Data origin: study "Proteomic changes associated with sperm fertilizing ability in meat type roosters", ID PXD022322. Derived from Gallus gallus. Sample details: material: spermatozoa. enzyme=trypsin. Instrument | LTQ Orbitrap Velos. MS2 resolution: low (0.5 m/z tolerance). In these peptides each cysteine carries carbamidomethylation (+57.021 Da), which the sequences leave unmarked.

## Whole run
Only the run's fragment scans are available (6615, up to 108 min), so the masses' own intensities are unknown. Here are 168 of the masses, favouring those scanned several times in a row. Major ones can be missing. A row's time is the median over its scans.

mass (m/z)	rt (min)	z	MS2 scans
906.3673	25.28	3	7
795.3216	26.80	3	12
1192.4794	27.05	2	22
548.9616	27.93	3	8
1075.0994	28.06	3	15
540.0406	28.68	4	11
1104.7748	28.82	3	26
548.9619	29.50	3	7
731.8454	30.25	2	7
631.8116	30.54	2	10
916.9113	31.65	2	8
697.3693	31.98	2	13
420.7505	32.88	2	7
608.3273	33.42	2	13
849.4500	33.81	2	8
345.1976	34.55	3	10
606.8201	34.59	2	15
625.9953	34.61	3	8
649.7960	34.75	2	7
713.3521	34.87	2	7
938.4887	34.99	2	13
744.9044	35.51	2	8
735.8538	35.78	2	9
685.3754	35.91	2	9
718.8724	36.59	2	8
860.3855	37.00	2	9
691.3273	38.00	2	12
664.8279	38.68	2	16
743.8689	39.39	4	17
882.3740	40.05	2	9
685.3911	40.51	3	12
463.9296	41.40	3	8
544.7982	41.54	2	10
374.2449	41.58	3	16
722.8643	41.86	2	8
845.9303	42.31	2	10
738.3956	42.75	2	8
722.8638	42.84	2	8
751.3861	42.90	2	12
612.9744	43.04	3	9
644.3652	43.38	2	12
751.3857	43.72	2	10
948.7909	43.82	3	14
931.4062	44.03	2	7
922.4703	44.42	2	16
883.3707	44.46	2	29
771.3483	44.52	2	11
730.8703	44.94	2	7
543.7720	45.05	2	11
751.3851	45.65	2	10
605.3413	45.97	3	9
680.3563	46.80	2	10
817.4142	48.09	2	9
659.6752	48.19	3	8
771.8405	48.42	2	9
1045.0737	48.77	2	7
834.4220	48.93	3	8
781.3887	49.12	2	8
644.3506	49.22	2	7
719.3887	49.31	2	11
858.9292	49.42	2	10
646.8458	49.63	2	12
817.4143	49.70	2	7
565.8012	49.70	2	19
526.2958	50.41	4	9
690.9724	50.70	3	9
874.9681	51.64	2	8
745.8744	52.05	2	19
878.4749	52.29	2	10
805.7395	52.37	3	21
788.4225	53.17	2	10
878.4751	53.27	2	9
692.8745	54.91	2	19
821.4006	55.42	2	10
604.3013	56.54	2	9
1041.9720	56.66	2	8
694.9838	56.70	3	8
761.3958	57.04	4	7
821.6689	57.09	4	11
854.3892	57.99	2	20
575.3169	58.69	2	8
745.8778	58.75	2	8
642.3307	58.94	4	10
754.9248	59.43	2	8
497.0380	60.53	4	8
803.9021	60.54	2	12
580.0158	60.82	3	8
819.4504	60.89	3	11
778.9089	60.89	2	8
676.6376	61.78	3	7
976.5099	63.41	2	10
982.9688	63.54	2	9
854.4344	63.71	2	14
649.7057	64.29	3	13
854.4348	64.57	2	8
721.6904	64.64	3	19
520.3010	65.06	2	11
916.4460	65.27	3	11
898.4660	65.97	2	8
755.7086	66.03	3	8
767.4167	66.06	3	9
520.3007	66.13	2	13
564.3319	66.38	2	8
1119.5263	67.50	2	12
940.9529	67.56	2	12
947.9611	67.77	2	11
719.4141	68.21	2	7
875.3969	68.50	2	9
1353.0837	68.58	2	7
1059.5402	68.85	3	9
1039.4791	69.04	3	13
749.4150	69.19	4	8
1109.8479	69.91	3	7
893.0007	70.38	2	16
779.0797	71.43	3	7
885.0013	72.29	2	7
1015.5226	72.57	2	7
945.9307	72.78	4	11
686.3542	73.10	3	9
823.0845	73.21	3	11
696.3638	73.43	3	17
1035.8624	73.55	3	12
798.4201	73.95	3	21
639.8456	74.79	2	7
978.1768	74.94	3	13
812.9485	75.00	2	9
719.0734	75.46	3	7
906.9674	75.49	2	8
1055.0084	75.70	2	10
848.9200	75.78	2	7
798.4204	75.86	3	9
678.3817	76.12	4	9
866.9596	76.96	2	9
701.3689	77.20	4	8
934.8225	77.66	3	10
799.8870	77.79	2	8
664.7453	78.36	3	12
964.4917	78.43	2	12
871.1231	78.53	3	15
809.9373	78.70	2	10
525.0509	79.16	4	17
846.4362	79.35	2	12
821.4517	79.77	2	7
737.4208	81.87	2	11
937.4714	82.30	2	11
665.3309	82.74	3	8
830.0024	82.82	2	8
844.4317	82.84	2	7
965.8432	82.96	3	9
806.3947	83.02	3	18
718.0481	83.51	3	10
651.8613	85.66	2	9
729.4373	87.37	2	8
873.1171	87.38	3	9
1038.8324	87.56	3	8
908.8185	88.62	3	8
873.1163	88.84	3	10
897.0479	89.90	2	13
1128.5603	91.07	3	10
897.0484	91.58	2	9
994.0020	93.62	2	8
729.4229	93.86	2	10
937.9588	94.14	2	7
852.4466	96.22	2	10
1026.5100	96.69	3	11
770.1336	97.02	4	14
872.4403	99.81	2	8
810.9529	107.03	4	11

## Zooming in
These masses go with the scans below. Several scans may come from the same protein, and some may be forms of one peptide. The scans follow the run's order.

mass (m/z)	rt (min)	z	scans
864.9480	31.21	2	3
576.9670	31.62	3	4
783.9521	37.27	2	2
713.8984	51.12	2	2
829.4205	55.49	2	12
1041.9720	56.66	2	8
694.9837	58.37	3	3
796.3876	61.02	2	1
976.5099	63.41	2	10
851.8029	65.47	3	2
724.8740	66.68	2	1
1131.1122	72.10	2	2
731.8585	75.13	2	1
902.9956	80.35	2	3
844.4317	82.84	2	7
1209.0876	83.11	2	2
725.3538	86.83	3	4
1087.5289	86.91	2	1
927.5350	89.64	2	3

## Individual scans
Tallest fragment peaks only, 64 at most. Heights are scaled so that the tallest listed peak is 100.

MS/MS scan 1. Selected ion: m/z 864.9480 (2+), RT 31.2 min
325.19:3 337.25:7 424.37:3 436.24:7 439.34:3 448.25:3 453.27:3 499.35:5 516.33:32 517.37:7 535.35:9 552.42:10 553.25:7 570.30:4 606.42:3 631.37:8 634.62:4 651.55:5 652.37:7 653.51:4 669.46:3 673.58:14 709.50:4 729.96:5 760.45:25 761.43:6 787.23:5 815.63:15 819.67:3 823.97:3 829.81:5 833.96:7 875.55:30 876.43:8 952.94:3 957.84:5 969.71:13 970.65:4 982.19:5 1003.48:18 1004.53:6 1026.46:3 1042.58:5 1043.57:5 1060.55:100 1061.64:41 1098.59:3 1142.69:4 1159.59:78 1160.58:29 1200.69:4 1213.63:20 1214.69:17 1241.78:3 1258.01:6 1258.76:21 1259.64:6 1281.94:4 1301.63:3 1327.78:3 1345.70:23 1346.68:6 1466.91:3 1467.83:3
Match: VGNLSVVGKDEDNVQR [99%]
Source protein: Aspartate aminotransferase, cytoplasmic (GOT1, P00504)
Assigned peaks:
| m/z | ion |
|---|---|
| 453.27 | b5-H2O |
| 499.35 | y4-NH3 |
| 516.33 | y4 |
| 517.37 | y4 13C |
| 552.42 | b6-H2O |
| 570.30 | b6 |
| 631.37 | y5 |
| 651.55 | b7-H2O |
| 652.37 | b7-NH3 |
| 669.46 | b7 |
| 673.58 | y12 2+ |
| 709.50 | b8-NH3 |
| 729.96 | y13 2+ |
| 760.45 | y6 |
| 761.43 | y6 13C |
| 815.63 | y15 2+ |
| 875.55 | y7 |
| 876.43 | y7 13C |
| 969.71 | b10 |
| 970.65 | b10 13C |
| 1003.48 | y8 |
| 1004.53 | y8 13C |
| 1042.58 | y9-H2O |
| 1043.57 | y9-NH3 |
| 1060.55 | y9 |
| 1061.64 | y9 13C |
| 1098.59 | b11 |
| 1159.59 | y10 |
| 1160.58 | y10 13C |
| 1213.63 | b12 |
| 1214.69 | b12 13C |
| 1258.76 | y11 |
| 1259.64 | y11 13C |
| 1345.70 | y12 |
| 1346.68 | y12 13C |

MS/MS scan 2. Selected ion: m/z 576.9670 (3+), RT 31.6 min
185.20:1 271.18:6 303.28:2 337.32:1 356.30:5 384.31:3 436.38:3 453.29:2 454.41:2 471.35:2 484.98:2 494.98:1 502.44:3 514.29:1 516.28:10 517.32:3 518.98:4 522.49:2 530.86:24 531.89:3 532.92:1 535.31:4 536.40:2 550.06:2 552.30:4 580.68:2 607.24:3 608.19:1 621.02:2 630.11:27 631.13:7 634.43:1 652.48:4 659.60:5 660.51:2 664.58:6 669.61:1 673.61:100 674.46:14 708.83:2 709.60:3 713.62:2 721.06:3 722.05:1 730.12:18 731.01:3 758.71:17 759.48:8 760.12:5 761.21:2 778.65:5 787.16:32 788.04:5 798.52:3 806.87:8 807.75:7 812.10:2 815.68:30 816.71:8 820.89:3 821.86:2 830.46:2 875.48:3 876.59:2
Same neutral mass as scan 1, at another charge and at about the same time. The peaks in common include that scan's y4, y7, y12 2+, y13 2+ and y15 2+.
Match: VGNLSVVGKDEDNVQR [99%]
Source protein: Aspartate aminotransferase, cytoplasmic (GOT1, P00504)
Assigned peaks:
| m/z | ion |
|---|---|
| 271.18 | b3 |
| 303.28 | y2 |
| 471.35 | b5 |
| 502.44 | y8 2+ |
| 516.28 | y4 |
| 517.32 | y4 13C |
| 530.86 | y9 2+ |
| 552.30 | b6-H2O |
| 607.24 | b12 2+ |
| 630.11 | y11 2+ |
| 673.61 | y12 2+ |
| 730.12 | y13 2+ |
| 787.16 | y14 2+ |
| 815.68 | y15 2+ |
| 875.48 | y7 |
| 876.59 | y7 13C |

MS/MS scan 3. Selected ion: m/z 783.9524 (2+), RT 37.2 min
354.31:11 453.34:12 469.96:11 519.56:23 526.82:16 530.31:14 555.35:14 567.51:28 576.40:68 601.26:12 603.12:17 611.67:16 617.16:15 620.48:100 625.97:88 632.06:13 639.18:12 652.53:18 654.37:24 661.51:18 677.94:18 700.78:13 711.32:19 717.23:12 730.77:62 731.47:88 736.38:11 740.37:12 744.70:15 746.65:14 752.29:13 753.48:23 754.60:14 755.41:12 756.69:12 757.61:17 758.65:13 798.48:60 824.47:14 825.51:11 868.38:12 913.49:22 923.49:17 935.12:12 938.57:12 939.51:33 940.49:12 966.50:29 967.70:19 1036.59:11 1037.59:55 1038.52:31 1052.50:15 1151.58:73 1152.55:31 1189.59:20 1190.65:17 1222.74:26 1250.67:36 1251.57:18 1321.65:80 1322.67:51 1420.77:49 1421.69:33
Match: VLDAVRGSPAANVAVK [99%]
Source protein: Transthyretin (TTR, P27731)
Assigned peaks:
| m/z | ion |
|---|---|
| 530.31 | y5 |
| 576.40 | b12 2+ |
| 601.26 | y6 |
| 620.48 | y13 2+ |
| 625.97 | b13 2+ |
| 654.37 | b6 |
| 661.51 | b14 2+ |
| 677.94 | y14 2+ |
| 711.32 | b7 |
| 798.48 | b8 |
| 913.49 | y10 |
| 938.57 | a10 |
| 966.50 | b10 |
| 1037.59 | b11 |
| 1038.52 | b11 13C |
| 1151.58 | b12 |
| 1152.55 | b12 13C |
| 1250.67 | b13 |
| 1251.57 | b13 13C |
| 1321.65 | b14 |
| 1322.67 | b14 13C |
| 1420.77 | b15 |
| 1421.69 | b15 13C |

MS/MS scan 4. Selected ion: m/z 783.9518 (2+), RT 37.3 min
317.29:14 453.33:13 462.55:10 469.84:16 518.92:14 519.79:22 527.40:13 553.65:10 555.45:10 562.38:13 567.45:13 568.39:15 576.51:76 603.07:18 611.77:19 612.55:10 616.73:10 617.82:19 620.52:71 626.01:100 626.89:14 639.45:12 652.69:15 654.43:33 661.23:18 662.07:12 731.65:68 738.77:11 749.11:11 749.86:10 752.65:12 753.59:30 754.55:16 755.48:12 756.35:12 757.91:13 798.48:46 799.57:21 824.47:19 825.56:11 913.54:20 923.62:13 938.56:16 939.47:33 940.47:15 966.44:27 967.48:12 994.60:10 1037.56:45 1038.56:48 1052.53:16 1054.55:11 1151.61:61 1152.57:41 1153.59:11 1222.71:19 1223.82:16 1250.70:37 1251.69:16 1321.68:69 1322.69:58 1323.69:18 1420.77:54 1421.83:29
Same precursor as scan 3 and at about the same time. The peaks in common include that scan's b12, b12 2+, b13, b13 2+, b14, b15, y10 and y13 2+.
Match: VLDAVRGSPAANVAVK [99%]
Source protein: Transthyretin (TTR, P27731)
Assigned peaks:
| m/z | ion |
|---|---|
| 317.29 | y3 |
| 576.51 | b12 2+ |
| 620.52 | y13 2+ |
| 626.01 | b13 2+ |
| 654.43 | b6 |
| 798.48 | b8 |
| 799.57 | b8 13C |
| 913.54 | y10 |
| 938.56 | a10 |
| 966.44 | b10 |
| 967.48 | b10 13C |
| 1037.56 | b11 |
| 1052.53 | y11-NH3 |
| 1151.61 | b12 |
| 1152.57 | b12 13C |
| 1222.71 | y13-NH3 or a13 |
| 1250.70 | b13 |
| 1251.69 | b13 13C |
| 1321.68 | b14 |
| 1322.69 | b14 13C |
| 1420.77 | b15 |
| 1421.83 | b15 13C |

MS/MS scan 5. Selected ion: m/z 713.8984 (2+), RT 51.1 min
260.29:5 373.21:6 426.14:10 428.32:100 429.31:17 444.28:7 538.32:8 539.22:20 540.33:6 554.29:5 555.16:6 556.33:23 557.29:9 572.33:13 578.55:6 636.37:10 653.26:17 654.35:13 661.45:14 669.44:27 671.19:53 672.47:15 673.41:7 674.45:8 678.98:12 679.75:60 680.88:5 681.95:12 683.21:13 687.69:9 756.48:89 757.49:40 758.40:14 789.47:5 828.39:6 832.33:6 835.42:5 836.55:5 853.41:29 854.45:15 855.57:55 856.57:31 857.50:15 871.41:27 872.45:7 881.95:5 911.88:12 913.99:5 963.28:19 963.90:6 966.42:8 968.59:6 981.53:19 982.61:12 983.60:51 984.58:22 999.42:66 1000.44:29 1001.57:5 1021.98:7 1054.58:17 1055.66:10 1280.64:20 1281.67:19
Match: GDVTAQVSLQPALK [99%]
Source protein: Superoxide dismutase (SOD2, A0A8V0XLB9)
Assigned peaks:
| m/z | ion |
|---|---|
| 260.29 | y2 |
| 373.21 | b4 |
| 426.14 | b5-H2O |
| 428.32 | y4 |
| 429.31 | y4 13C |
| 444.28 | b5 |
| 538.32 | y5-H2O |
| 539.22 | y5-NH3 |
| 540.33 | y5-NH3 13C |
| 554.29 | b6-H2O |
| 555.16 | b6-NH3 |
| 556.33 | y5 |
| 557.29 | y5 13C |
| 572.33 | b6 |
| 578.55 | y11 2+ |
| 653.26 | b7-H2O |
| 669.44 | y6 |
| 671.19 | b7 |
| 756.48 | y7 |
| 757.49 | y7 13C |
| 853.41 | b9-H2O |
| 855.57 | y8 |
| 856.57 | y8 13C |
| 871.41 | b9 |
| 872.45 | b9 13C |
| 981.53 | b10-H2O |
| 982.61 | b10-H2O 13C |
| 983.60 | y9 |
| 984.58 | y9 13C |
| 999.42 | b10 |
| 1000.44 | b10 13C |
| 1054.58 | y10 |
| 1055.66 | y10 13C |
| 1280.64 | b13 |
| 1281.67 | b13 13C |

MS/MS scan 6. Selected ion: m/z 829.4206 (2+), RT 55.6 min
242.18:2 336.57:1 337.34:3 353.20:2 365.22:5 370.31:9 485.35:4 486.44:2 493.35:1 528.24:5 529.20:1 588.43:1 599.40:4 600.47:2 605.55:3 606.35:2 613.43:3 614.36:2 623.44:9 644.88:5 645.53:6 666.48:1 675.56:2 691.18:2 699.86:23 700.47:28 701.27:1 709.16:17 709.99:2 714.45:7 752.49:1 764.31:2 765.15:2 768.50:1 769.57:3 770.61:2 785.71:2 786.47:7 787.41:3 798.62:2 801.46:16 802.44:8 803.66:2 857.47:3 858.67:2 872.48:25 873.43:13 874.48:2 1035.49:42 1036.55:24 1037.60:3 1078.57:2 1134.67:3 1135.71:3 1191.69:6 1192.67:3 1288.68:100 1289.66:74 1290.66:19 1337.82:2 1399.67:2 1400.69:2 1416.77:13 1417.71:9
Match: IQQPGVYASTQYFR [99%]
Source protein: Acrosin (ACR, A0A1D5NYZ9)
Assigned peaks:
| m/z | ion |
|---|---|
| 242.18 | b2 |
| 353.20 | b3-NH3 |
| 370.31 | b3 |
| 485.35 | y3 |
| 605.55 | b6-H2O |
| 613.43 | y4 |
| 623.44 | b6 |
| 644.88 | y11 2+ |
| 699.86 | y12-H2O 2+ |
| 709.16 | y12 2+ |
| 714.45 | y5 |
| 768.50 | b7-H2O |
| 769.57 | b7-NH3 |
| 786.47 | b7 |
| 787.41 | b7 13C |
| 801.46 | y6 |
| 802.44 | y6 13C |
| 857.47 | b8 |
| 872.48 | y7 |
| 873.43 | y7 13C |
| 1035.49 | y8 |
| 1036.55 | y8 13C |
| 1134.67 | y9 |
| 1191.69 | y10 |
| 1192.67 | y10 13C |
| 1288.68 | y11 |
| 1289.66 | y11 13C |
| 1399.67 | y12-NH3 |
| 1400.69 | y12-NH3 13C |
| 1416.77 | y12 |
| 1417.71 | y12 13C |

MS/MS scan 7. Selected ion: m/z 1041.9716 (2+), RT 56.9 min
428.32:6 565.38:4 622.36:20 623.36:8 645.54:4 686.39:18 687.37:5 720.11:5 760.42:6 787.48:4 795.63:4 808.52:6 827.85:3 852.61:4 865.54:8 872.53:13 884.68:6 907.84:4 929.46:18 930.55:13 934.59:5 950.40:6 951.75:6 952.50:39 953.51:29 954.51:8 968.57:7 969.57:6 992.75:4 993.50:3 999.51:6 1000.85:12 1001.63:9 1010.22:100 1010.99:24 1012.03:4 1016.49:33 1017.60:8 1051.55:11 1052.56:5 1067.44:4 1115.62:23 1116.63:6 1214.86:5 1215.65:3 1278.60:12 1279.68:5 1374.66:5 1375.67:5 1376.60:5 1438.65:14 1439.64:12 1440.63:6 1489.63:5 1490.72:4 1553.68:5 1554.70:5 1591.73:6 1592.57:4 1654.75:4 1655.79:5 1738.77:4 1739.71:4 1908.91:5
Match: VSELTDCYVSGWGHM(ox)GLR [99%]
Source protein: Acrosin (ACR, A0A1D5NYZ9)
Assigned peaks:
| m/z | ion |
|---|---|
| 686.39 | y6 |
| 687.37 | y6 13C |
| 720.11 | y12 2+ |
| 827.85 | y14 2+ |
| 872.53 | y7 |
| 884.68 | y15 2+ |
| 929.46 | y8 |
| 930.55 | y8 13C |
| 950.40 | b8-H2O |
| 968.57 | b8 |
| 999.51 | y9-NH3 |
| 1016.49 | y9 |
| 1017.60 | y9 13C |
| 1067.44 | b9 |
| 1115.62 | y10 |
| 1116.63 | y10 13C |
| 1278.60 | y11 |
| 1279.68 | y11 13C |
| 1438.65 | y12 |
| 1439.64 | y12 13C |
| 1553.68 | y13 |
| 1554.70 | y13 13C |
| 1591.73 | b14 |
| 1592.57 | b14 13C |
| 1654.75 | y14 |
| 1655.79 | y14 13C |
| 1738.77 | b15 |
| 1739.71 | b15 13C |
| 1908.91 | b17 |

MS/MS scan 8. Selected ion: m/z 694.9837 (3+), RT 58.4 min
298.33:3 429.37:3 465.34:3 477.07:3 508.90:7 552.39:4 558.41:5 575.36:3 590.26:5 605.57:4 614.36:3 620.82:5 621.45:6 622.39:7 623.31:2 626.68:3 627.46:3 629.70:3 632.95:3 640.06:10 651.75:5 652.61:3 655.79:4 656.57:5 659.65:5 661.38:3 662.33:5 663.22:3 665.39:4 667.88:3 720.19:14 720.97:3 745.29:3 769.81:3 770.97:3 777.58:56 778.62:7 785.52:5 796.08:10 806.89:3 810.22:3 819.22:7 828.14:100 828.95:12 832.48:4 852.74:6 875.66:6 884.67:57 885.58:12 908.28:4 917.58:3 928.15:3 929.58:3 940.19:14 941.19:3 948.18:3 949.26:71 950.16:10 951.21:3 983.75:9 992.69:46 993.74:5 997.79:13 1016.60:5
The same neutral mass as scan 7, at another charge. The peaks in common include scan 7's y8, y9, y12 2+, y14 2+ and y15 2+.
Match: VSELTDCYVSGWGHM(ox)GLR [98%]
Source protein: Acrosin (ACR, A0A1D5NYZ9)
Assigned peaks:
| m/z | ion |
|---|---|
| 429.37 | b4 |
| 508.90 | y9 2+ |
| 558.41 | y10 2+ |
| 640.06 | y11 2+ |
| 720.19 | y12 2+ |
| 777.58 | y13 2+ |
| 796.08 | b14 2+ |
| 828.14 | y14 2+ |
| 884.67 | y15 2+ |
| 929.58 | y8 |
| 949.26 | y16 2+ |
| 983.75 | y17-H2O 2+ or y17-NH3 2+ |
| 992.69 | y17 2+ |
| 1016.60 | y9 |

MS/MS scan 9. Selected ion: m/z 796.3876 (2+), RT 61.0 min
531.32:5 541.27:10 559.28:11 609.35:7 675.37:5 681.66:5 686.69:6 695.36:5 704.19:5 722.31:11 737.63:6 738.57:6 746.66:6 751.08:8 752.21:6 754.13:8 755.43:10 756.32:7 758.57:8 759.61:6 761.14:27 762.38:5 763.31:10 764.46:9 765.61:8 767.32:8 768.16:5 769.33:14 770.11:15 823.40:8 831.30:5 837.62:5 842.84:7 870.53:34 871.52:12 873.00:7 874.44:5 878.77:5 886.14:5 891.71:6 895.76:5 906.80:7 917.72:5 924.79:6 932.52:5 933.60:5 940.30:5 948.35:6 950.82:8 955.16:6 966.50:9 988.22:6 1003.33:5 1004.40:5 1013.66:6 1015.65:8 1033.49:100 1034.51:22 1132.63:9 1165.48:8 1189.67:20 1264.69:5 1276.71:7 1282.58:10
Match: SDLSGVYTCSLVYK [99%]
Source protein: Zona pellucida-binding protein 1 (ZPBP1, Q6Q2W4)
Assigned peaks:
| m/z | ion |
|---|---|
| 531.32 | a6 |
| 541.27 | b6-H2O |
| 559.28 | b6 |
| 609.35 | y5 |
| 695.36 | y12 2+ |
| 722.31 | b7 |
| 769.33 | y6 |
| 823.40 | b8 |
| 870.53 | y7 |
| 871.52 | y7 13C |
| 1033.49 | y8 |
| 1034.51 | y8 13C |
| 1132.63 | y9 |
| 1165.48 | b11-H2O |
| 1189.67 | y10 |
| 1264.69 | b12-H2O |
| 1276.71 | y11 |
| 1282.58 | b12 |

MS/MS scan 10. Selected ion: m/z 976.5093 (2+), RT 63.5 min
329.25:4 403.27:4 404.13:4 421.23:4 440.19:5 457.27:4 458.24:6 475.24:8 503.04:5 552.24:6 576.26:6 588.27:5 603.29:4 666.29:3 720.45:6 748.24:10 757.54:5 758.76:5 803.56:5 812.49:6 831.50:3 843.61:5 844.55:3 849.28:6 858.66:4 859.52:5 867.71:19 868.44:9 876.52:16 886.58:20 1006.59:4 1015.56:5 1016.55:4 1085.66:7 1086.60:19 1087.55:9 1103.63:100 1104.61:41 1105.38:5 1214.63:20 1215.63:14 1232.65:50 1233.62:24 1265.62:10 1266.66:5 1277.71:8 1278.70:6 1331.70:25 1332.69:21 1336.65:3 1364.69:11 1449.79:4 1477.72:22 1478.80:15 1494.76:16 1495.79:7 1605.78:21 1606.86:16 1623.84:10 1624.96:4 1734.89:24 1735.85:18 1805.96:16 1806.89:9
Match: SLQEYVEPYRVLQEAK [99%]
Source protein: Acrosin (ACR, A0A1D5NYZ9)
Assigned peaks:
| m/z | ion |
|---|---|
| 440.19 | b4-H2O |
| 457.27 | y4-H2O |
| 475.24 | y4 |
| 552.24 | y9 2+ |
| 588.27 | y5 |
| 603.29 | b5-H2O |
| 666.29 | y11 2+ |
| 720.45 | b6 |
| 748.24 | y12 2+ |
| 812.49 | y13 2+ |
| 831.50 | b7-H2O |
| 843.61 | y7 |
| 844.55 | y7 13C |
| 849.28 | b7 |
| 876.52 | y14 2+ |
| 1006.59 | y8 |
| 1085.66 | y9-H2O |
| 1086.60 | y9-NH3 |
| 1087.55 | y9-NH3 13C |
| 1103.63 | y9 |
| 1104.61 | y9 13C |
| 1214.63 | y10-H2O |
| 1232.65 | y10 |
| 1233.62 | y10 13C |
| 1265.62 | b10 |
| 1266.66 | b10 13C |
| 1331.70 | y11 |
| 1332.69 | y11 13C |
| 1336.65 | a11 |
| 1364.69 | b11 |
| 1449.79 | a12 |
| 1477.72 | b12 |
| 1478.80 | b12 13C |
| 1494.76 | y12 |
| 1495.79 | y12 13C |
| 1605.78 | b13 |
| 1623.84 | y13 |
| 1624.96 | y13 13C |
| 1734.89 | b14 |
| 1735.85 | b14 13C |
| 1805.96 | b15 |
| 1806.89 | b15 13C |

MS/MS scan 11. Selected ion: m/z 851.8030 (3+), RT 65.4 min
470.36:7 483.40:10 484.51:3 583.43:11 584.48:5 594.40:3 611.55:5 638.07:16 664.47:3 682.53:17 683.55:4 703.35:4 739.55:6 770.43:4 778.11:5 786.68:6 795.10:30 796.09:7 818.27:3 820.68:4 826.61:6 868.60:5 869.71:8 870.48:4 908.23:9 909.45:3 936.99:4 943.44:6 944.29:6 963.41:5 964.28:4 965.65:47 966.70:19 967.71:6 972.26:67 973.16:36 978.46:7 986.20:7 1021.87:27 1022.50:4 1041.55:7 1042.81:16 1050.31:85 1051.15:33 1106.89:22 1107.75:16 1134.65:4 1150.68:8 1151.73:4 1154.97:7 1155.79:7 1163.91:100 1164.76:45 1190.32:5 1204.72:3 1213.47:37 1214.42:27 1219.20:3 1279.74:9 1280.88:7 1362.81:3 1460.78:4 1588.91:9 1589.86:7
Match: KVNLGVGAYRTDEGQPWVLPVVR [99%]
Source protein: Aspartate aminotransferase, cytoplasmic (GOT1, P00504)
Assigned peaks:
| m/z | ion |
|---|---|
| 470.36 | y4 |
| 483.40 | y8 2+ |
| 583.43 | y5 |
| 584.48 | y5 13C |
| 594.40 | b6-NH3 |
| 611.55 | b6 |
| 638.07 | b12 2+ |
| 664.47 | y6-H2O |
| 682.53 | y6 |
| 683.55 | y6 13C |
| 795.10 | b15 2+ |
| 826.61 | y14 2+ |
| 868.60 | y7 |
| 908.23 | y15 2+ |
| 943.44 | y16 2+ |
| 965.65 | y8 |
| 966.70 | y8 13C |
| 972.26 | y17 2+ |
| 986.20 | b18 2+ |
| 1021.87 | y18 2+ |
| 1042.81 | b19 2+ |
| 1050.31 | y19 2+ |
| 1106.89 | y20 2+ |
| 1150.68 | y10 |
| 1151.73 | y10 13C |
| 1163.91 | y21 2+ |
| 1190.32 | b22 2+ |
| 1213.47 | y22 2+ |
| 1279.74 | y11 |
| 1280.88 | y11 13C |
| 1460.78 | b14 |
| 1588.91 | b15 |
| 1589.86 | b15 13C |

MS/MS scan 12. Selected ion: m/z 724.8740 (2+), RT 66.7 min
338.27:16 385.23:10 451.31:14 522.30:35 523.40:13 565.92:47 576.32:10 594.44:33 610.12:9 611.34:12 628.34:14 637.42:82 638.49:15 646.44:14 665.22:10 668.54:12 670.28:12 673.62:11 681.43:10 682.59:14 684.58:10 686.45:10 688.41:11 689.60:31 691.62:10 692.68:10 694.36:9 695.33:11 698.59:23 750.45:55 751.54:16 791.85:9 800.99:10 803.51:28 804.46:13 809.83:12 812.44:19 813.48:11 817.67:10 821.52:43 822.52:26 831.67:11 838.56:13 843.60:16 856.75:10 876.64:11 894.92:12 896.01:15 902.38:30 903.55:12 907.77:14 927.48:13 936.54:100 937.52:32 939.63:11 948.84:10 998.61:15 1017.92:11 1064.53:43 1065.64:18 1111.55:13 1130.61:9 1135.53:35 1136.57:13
Match: LAEAQDALDALYR [99%]
Source protein: Tektin (TEKT2, A0A8V0YQ52)
Assigned peaks:
| m/z | ion |
|---|---|
| 338.27 | y2 |
| 385.23 | b4 |
| 451.31 | y3 |
| 522.30 | y4 |
| 523.40 | y4 13C |
| 611.34 | b6-NH3 |
| 628.34 | b6 |
| 637.42 | y5 |
| 638.49 | y5 13C |
| 668.54 | y12 2+ |
| 681.43 | b7-H2O |
| 750.45 | y6 |
| 751.54 | y6 13C |
| 803.51 | y7-H2O |
| 812.44 | b8 |
| 813.48 | b8 13C |
| 821.52 | y7 |
| 822.52 | y7 13C |
| 927.48 | b9 |
| 936.54 | y8 |
| 937.52 | y8 13C |
| 998.61 | b10 |
| 1064.53 | y9 |
| 1065.64 | y9 13C |
| 1111.55 | b11 |
| 1135.53 | y10 |
| 1136.57 | y10 13C |

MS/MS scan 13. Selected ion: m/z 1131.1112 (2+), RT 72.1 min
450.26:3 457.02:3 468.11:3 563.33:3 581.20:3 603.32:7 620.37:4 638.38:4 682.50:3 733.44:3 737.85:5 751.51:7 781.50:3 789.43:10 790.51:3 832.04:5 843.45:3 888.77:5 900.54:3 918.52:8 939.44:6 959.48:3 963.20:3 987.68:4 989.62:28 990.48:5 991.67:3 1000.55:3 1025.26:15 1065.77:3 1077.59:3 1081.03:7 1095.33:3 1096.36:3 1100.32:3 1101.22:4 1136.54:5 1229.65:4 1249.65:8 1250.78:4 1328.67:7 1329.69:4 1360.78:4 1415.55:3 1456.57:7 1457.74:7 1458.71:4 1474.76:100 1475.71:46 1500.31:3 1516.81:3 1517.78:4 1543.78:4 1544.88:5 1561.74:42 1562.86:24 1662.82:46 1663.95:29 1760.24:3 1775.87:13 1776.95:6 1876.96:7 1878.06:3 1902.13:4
Match: IVATTLTSPQLFAEWKDNVK [99%]
Source protein: Aspartate aminotransferase, cytoplasmic (GOT1, P00504)
Assigned peaks:
| m/z | ion |
|---|---|
| 603.32 | y5 |
| 682.50 | b7-H2O |
| 737.85 | y12 2+ |
| 781.50 | y13 2+ |
| 789.43 | y6 |
| 790.51 | y6 13C |
| 832.04 | y14 2+ |
| 900.54 | y7-H2O |
| 918.52 | y7 |
| 989.62 | y8 or y17 2+ |
| 1025.26 | y18 2+ |
| 1136.54 | y9 |
| 1249.65 | y10 |
| 1250.78 | y10 13C |
| 1474.76 | y12 |
| 1475.71 | y12 13C |
| 1543.78 | y13-H2O |
| 1561.74 | y13 |
| 1562.86 | y13 13C |
| 1662.82 | y14 |
| 1663.95 | y14 13C |
| 1775.87 | y15 |
| 1776.95 | y15 13C |
| 1876.96 | y16 |
| 1878.06 | y16 13C |
| 1902.13 | b17 |

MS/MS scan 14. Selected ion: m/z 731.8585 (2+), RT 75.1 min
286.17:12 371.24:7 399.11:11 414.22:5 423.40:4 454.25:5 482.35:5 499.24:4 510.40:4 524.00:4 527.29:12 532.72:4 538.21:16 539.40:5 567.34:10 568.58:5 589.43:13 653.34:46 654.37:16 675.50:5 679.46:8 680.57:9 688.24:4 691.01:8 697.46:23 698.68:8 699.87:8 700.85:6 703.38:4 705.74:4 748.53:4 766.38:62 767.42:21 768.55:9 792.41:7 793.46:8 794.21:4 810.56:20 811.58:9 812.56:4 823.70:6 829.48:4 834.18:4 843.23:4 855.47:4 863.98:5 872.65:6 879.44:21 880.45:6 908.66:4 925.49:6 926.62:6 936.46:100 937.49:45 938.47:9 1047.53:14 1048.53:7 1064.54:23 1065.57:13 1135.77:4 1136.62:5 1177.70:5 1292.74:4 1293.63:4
Match: GLDLQGLLDDM(ox)EK [99%]
Source protein: Aspartate aminotransferase, cytoplasmic (GOT1, P00504)
Assigned peaks:
| m/z | ion |
|---|---|
| 286.17 | b3 |
| 371.24 | a4 |
| 399.11 | b4 |
| 499.24 | a5 |
| 510.40 | b5-NH3 |
| 527.29 | b5 |
| 538.21 | y4 |
| 539.40 | y4 13C |
| 567.34 | b6-NH3 |
| 589.43 | y10 2+ |
| 653.34 | y5 |
| 654.37 | y5 13C |
| 679.46 | b7-H2O |
| 697.46 | b7 |
| 703.38 | y12 2+ |
| 766.38 | y6 |
| 767.42 | y6 13C |
| 792.41 | b8-H2O |
| 793.46 | b8-NH3 |
| 810.56 | b8 |
| 811.58 | b8 13C |
| 879.44 | y7 |
| 880.45 | y7 13C |
| 925.49 | b9 |
| 936.46 | y8 |
| 937.49 | y8 13C |
| 1047.53 | y9-NH3 |
| 1048.53 | y9-NH3 13C |
| 1064.54 | y9 |
| 1065.57 | y9 13C |
| 1177.70 | y10 |
| 1292.74 | y11 |
| 1293.63 | y11 13C |

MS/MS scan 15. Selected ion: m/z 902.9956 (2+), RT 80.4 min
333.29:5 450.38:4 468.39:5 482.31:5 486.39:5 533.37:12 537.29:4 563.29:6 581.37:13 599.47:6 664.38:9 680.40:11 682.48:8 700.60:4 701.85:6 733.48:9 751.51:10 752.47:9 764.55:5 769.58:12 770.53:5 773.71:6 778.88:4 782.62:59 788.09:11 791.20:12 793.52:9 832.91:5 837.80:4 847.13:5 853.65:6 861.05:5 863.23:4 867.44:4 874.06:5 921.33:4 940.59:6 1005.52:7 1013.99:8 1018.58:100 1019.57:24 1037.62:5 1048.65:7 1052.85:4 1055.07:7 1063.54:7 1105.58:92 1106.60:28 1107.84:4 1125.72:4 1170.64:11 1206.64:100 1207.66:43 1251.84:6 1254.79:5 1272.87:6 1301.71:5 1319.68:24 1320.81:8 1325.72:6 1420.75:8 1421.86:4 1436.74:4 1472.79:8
Relative to scan 13, the neutral mass is about 456.23 Da lighter. Moved by the same mass: that scan's y6 to 333.29 (y2 here), y9 to 680.40 (y5 here), y10 to 793.52 (y6 here), y12 to 1018.58 (y8 here), y13 to 1105.58 (y9 here).
Match: IVATTLTSPQLFAEWK [99%]
Source protein: Aspartate aminotransferase, cytoplasmic (GOT1, P00504)
Assigned peaks:
| m/z | ion |
|---|---|
| 333.29 | y2 |
| 468.39 | b5-H2O |
| 486.39 | b5 |
| 533.37 | y4 |
| 581.37 | b6-H2O |
| 599.47 | b6 |
| 680.40 | y5 |
| 682.48 | b7-H2O |
| 769.58 | b8-H2O |
| 770.53 | b8-H2O 13C |
| 788.09 | y14-H2O 2+ |
| 793.52 | y6 |
| 1018.58 | y8 |
| 1019.57 | y8 13C |
| 1105.58 | y9 |
| 1106.60 | y9 13C |
| 1125.72 | b11 |
| 1206.64 | y10 |
| 1207.66 | y10 13C |
| 1254.79 | b12-H2O |
| 1272.87 | b12 |
| 1301.71 | y11-H2O |
| 1319.68 | y11 |
| 1320.81 | y11 13C |
| 1325.72 | b13-H2O |
| 1420.75 | y12 |
| 1421.86 | y12 13C |
| 1472.79 | b14 |

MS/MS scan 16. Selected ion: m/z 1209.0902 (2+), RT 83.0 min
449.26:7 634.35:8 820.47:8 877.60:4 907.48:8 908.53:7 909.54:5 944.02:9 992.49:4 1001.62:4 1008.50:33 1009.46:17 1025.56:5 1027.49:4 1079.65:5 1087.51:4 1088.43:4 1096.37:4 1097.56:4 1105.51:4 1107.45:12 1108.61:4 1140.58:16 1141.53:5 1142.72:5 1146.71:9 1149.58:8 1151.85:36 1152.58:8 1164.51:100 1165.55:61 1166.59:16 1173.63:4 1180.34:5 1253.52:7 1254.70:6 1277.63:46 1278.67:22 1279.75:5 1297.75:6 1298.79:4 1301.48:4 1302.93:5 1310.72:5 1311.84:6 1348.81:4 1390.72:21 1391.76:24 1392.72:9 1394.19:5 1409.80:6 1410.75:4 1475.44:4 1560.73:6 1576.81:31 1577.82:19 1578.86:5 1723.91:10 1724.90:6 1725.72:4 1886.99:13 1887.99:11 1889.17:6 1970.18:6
Match: DKTADYFWLIGVTSWGKGCGR [99%]
Source protein: Acrosin (ACR, A0A1D5NYZ9)
Assigned peaks:
| m/z | ion |
|---|---|
| 449.26 | y4 |
| 634.35 | y6 |
| 820.47 | y7 |
| 907.48 | y8 |
| 944.02 | y16 2+ |
| 992.49 | y17-H2O 2+ |
| 1001.62 | y17 2+ |
| 1008.50 | y9 |
| 1027.49 | b8 |
| 1087.51 | y19 2+ |
| 1107.45 | y10 |
| 1108.61 | y10 13C |
| 1140.58 | b9 |
| 1141.53 | b9 13C |
| 1142.72 | y20-H2O 2+ |
| 1151.85 | y20 2+ |
| 1164.51 | y11 |
| 1165.55 | y11 13C |
| 1253.52 | b10 |
| 1254.70 | b10 13C |
| 1277.63 | y12 |
| 1278.67 | y12 13C |
| 1310.72 | b11 |
| 1390.72 | y13 |
| 1391.76 | b12-H2O |
| 1409.80 | b12 |
| 1410.75 | b12 13C |
| 1576.81 | y14 |
| 1577.82 | y14 13C |
| 1723.91 | y15 |
| 1724.90 | y15 13C |
| 1886.99 | y16 |
| 1887.99 | y16 13C |

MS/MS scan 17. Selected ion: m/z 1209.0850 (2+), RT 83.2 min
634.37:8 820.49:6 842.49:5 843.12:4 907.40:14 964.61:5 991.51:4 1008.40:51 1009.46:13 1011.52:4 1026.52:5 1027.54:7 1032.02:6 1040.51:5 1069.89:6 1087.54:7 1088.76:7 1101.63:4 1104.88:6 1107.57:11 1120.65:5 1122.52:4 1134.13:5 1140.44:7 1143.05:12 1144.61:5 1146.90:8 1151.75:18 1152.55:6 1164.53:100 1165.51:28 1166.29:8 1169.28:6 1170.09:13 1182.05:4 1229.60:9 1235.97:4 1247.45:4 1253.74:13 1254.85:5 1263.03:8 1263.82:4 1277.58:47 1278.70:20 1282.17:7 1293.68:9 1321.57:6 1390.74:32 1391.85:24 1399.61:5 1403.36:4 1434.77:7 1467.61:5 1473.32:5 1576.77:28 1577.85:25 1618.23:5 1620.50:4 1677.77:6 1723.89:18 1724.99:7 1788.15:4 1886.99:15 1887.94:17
The same precursor as scan 16 and at about the same time. Shared peaks include scan 16's y11, y12, y13, y14, y15, y16, y19 2+ and y20 2+.
Match: DKTADYFWLIGVTSWGKGCGR [99%]
Source protein: Acrosin (ACR, A0A1D5NYZ9)
Assigned peaks:
| m/z | ion |
|---|---|
| 634.37 | y6 |
| 820.49 | y7 |
| 907.40 | y8 |
| 991.51 | y9-NH3 |
| 1008.40 | y9 |
| 1027.54 | b8 |
| 1087.54 | y19 2+ |
| 1107.57 | y10 |
| 1122.52 | b9-H2O |
| 1140.44 | b9 |
| 1143.05 | y20-H2O 2+ or y20-NH3 2+ |
| 1151.75 | y20 2+ |
| 1164.53 | y11 |
| 1165.51 | y11 13C |
| 1253.74 | b10 |
| 1254.85 | b10 13C |
| 1277.58 | y12 |
| 1278.70 | y12 13C |
| 1293.68 | b11-NH3 |
| 1390.74 | y13 |
| 1391.85 | y13 13C |
| 1576.77 | y14 |
| 1577.85 | y14 13C |
| 1723.89 | y15 |
| 1724.99 | y15 13C |
| 1886.99 | y16 |
| 1887.94 | y16 13C |

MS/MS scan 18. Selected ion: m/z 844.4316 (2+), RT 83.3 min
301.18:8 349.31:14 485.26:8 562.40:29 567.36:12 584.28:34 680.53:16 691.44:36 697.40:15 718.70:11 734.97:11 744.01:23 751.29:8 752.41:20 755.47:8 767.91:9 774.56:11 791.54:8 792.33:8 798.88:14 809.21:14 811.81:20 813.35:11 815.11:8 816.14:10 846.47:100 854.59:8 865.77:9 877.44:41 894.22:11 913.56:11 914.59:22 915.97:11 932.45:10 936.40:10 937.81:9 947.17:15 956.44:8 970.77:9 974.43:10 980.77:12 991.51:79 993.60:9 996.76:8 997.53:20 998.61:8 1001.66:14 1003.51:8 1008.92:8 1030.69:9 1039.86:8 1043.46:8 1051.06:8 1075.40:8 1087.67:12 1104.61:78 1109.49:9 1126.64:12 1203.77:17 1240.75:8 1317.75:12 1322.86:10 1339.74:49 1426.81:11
Match: AIWNVINWENVSSR [99%]
Source protein: Superoxide dismutase (SOD2, A0A8V0XLB9)
Assigned peaks:
| m/z | ion |
|---|---|
| 349.31 | y3 |
| 485.26 | b4 |
| 562.40 | y5 |
| 567.36 | b5-NH3 |
| 584.28 | b5 |
| 680.53 | b6-NH3 |
| 691.44 | y6 |
| 697.40 | b6 |
| 752.41 | y12 2+ |
| 809.21 | y13 2+ |
| 877.44 | y7 |
| 991.51 | y8 |
| 997.53 | b8 |
| 998.61 | b8 13C |
| 1104.61 | y9 |
| 1126.64 | b9 |
| 1203.77 | y10 |
| 1240.75 | b10 |
| 1317.75 | y11 |
| 1339.74 | b11 |
| 1426.81 | b12 |

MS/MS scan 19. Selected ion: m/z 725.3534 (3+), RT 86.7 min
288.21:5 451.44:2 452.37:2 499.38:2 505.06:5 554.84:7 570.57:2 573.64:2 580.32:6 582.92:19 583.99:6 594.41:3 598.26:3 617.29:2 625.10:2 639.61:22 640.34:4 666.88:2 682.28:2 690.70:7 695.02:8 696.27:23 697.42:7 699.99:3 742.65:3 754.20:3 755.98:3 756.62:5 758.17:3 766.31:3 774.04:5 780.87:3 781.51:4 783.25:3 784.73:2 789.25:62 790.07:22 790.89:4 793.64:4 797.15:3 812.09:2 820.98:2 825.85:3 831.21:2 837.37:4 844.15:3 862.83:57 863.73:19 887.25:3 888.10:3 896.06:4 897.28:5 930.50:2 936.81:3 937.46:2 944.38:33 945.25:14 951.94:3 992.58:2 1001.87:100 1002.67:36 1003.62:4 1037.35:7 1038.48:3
Compared with scan 16, this peptide measures about 243.13 Da lighter. Recurring here: scan 16's y16 2+ and y17 2+. Shifted by that mass: that scan's b9 to 897.28 (b7 here).
Match: TADYFWLIGVTSWGKGCGR [99%]
Source protein: Acrosin (ACR, A0A1D5NYZ9)
Assigned peaks:
| m/z | ion |
|---|---|
| 288.21 | b3 |
| 582.92 | y11 2+ |
| 598.26 | b5 |
| 639.61 | y12 2+ |
| 696.27 | y13 2+ |
| 789.25 | y14 2+ |
| 862.83 | y15 2+ |
| 897.28 | b7 |
| 944.38 | y16 2+ |
| 1001.87 | y17 2+ |

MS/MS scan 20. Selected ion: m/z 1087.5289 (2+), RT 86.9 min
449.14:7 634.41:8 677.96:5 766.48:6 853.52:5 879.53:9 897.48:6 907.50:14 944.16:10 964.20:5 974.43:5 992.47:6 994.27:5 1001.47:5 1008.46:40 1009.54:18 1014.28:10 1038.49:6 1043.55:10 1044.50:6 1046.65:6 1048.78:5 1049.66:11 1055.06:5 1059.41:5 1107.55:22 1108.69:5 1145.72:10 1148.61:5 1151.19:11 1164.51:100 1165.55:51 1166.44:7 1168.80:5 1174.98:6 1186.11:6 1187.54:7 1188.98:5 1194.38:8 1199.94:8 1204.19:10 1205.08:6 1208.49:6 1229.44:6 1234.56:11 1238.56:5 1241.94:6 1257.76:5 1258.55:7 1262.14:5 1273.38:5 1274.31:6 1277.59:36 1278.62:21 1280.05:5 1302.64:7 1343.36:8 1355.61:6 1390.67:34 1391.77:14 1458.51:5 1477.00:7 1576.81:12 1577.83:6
The same neutral mass as scan 19, at another charge and at about the same time. Recurring here: that scan's b7, y16 2+ and y17 2+.
Match: TADYFWLIGVTSWGKGCGR [99%]
Source protein: Acrosin (ACR, A0A1D5NYZ9)
Assigned peaks:
| m/z | ion |
|---|---|
| 449.14 | y4 |
| 634.41 | y6 |
| 879.53 | b7-H2O |
| 897.48 | b7 |
| 907.50 | y8 |
| 944.16 | y16 2+ |
| 992.47 | b8-H2O |
| 1001.47 | y17 2+ |
| 1008.46 | y9 |
| 1009.54 | y9 13C |
| 1107.55 | y10 |
| 1108.69 | y10 13C |
| 1148.61 | b10-H2O |
| 1164.51 | y11 |
| 1165.55 | y11 13C |
| 1277.59 | y12 |
| 1278.62 | y12 13C |
| 1390.67 | y13 |
| 1391.77 | y13 13C |
| 1576.81 | y14 |
| 1577.83 | y14 13C |

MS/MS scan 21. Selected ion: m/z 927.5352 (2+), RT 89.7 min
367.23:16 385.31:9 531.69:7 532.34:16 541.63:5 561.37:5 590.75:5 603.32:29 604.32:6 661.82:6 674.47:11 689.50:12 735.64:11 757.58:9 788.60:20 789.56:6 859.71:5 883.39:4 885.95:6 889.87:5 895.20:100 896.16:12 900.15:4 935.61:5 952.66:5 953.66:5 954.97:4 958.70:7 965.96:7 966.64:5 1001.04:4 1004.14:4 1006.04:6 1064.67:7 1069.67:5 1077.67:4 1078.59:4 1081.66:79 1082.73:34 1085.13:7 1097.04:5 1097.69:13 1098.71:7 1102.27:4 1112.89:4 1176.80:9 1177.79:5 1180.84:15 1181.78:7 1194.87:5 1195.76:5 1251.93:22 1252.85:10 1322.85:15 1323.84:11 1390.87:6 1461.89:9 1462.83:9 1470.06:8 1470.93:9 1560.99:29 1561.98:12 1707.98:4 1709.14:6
Match: (ac)-AASIFAAVPRAPPVAVFK [99%]
Source protein: Aspartate aminotransferase, cytoplasmic (GOT1, P00504)
Assigned peaks:
| m/z | ion |
|---|---|
| 367.23 | b4-H2O |
| 385.31 | b4 |
| 532.34 | b5 |
| 541.63 | y10 2+ |
| 603.32 | b6 |
| 604.32 | b6 13C |
| 674.47 | b7 |
| 735.64 | y14 2+ |
| 757.58 | y7 |
| 966.64 | y9-H2O |
| 1064.67 | y10-NH3 |
| 1069.67 | a11 |
| 1081.66 | y10 |
| 1082.73 | y10 13C |
| 1097.69 | b11 |
| 1098.71 | b11 13C |
| 1176.80 | b12-H2O |
| 1180.84 | y11 |
| 1181.78 | y11 13C |
| 1194.87 | b12 |
| 1251.93 | y12 |
| 1252.85 | y12 13C |
| 1322.85 | y13 |
| 1323.84 | y13 13C |
| 1390.87 | b14 |
| 1461.89 | b15 |
| 1462.83 | b15 13C |
| 1470.06 | y14 |
| 1560.99 | b16 |
| 1561.98 | b16 13C |
| 1707.98 | b17 |

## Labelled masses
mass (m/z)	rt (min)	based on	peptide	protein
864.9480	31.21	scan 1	VGNLSVVGKDEDNVQR	GOT1
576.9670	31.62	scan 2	VGNLSVVGKDEDNVQR	GOT1
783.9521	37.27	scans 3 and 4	VLDAVRGSPAANVAVK	TTR
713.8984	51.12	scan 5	GDVTAQVSLQPALK	SOD2
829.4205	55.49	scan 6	IQQPGVYASTQYFR	ACR
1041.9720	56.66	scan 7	VSELTDCYVSGWGHM(ox)GLR	ACR
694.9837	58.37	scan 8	VSELTDCYVSGWGHM(ox)GLR	ACR
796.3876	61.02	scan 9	SDLSGVYTCSLVYK	ZPBP1
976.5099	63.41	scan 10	SLQEYVEPYRVLQEAK	ACR
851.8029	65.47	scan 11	KVNLGVGAYRTDEGQPWVLPVVR	GOT1
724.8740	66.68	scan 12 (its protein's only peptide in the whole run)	LAEAQDALDALYR	TEKT2 (rests on one peptide)
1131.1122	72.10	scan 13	IVATTLTSPQLFAEWKDNVK	GOT1
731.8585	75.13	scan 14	GLDLQGLLDDM(ox)EK	GOT1
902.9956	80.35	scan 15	IVATTLTSPQLFAEWK	GOT1
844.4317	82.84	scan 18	AIWNVINWENVSSR	SOD2
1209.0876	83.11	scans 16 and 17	DKTADYFWLIGVTSWGKGCGR	ACR
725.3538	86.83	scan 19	TADYFWLIGVTSWGKGCGR	ACR
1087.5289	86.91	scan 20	TADYFWLIGVTSWGKGCGR	ACR
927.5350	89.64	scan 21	(ac)-AASIFAAVPRAPPVAVFK	GOT1

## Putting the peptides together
- Scans 1, 2, 11, 13, 14, 15 and 21: 6 peptides of Aspartate aminotransferase, cytoplasmic (GOT1, P00504). These scans cover residues 2-19, 32-54, 167-179, 267-282 and 305-324 of its 412 residues.
- Scans 5 and 18: 2 peptides of Superoxide dismutase (SOD2, A0A8V0XLB9). These scans cover residues 78-91 and 204-217 of its 223 residues.
- Scans 6, 7, 8, 10, 16, 17, 19 and 20: 5 peptides of Acrosin (ACR, A0A1D5NYZ9). These scans cover residues 171-204 and 252-286 of its 354 residues.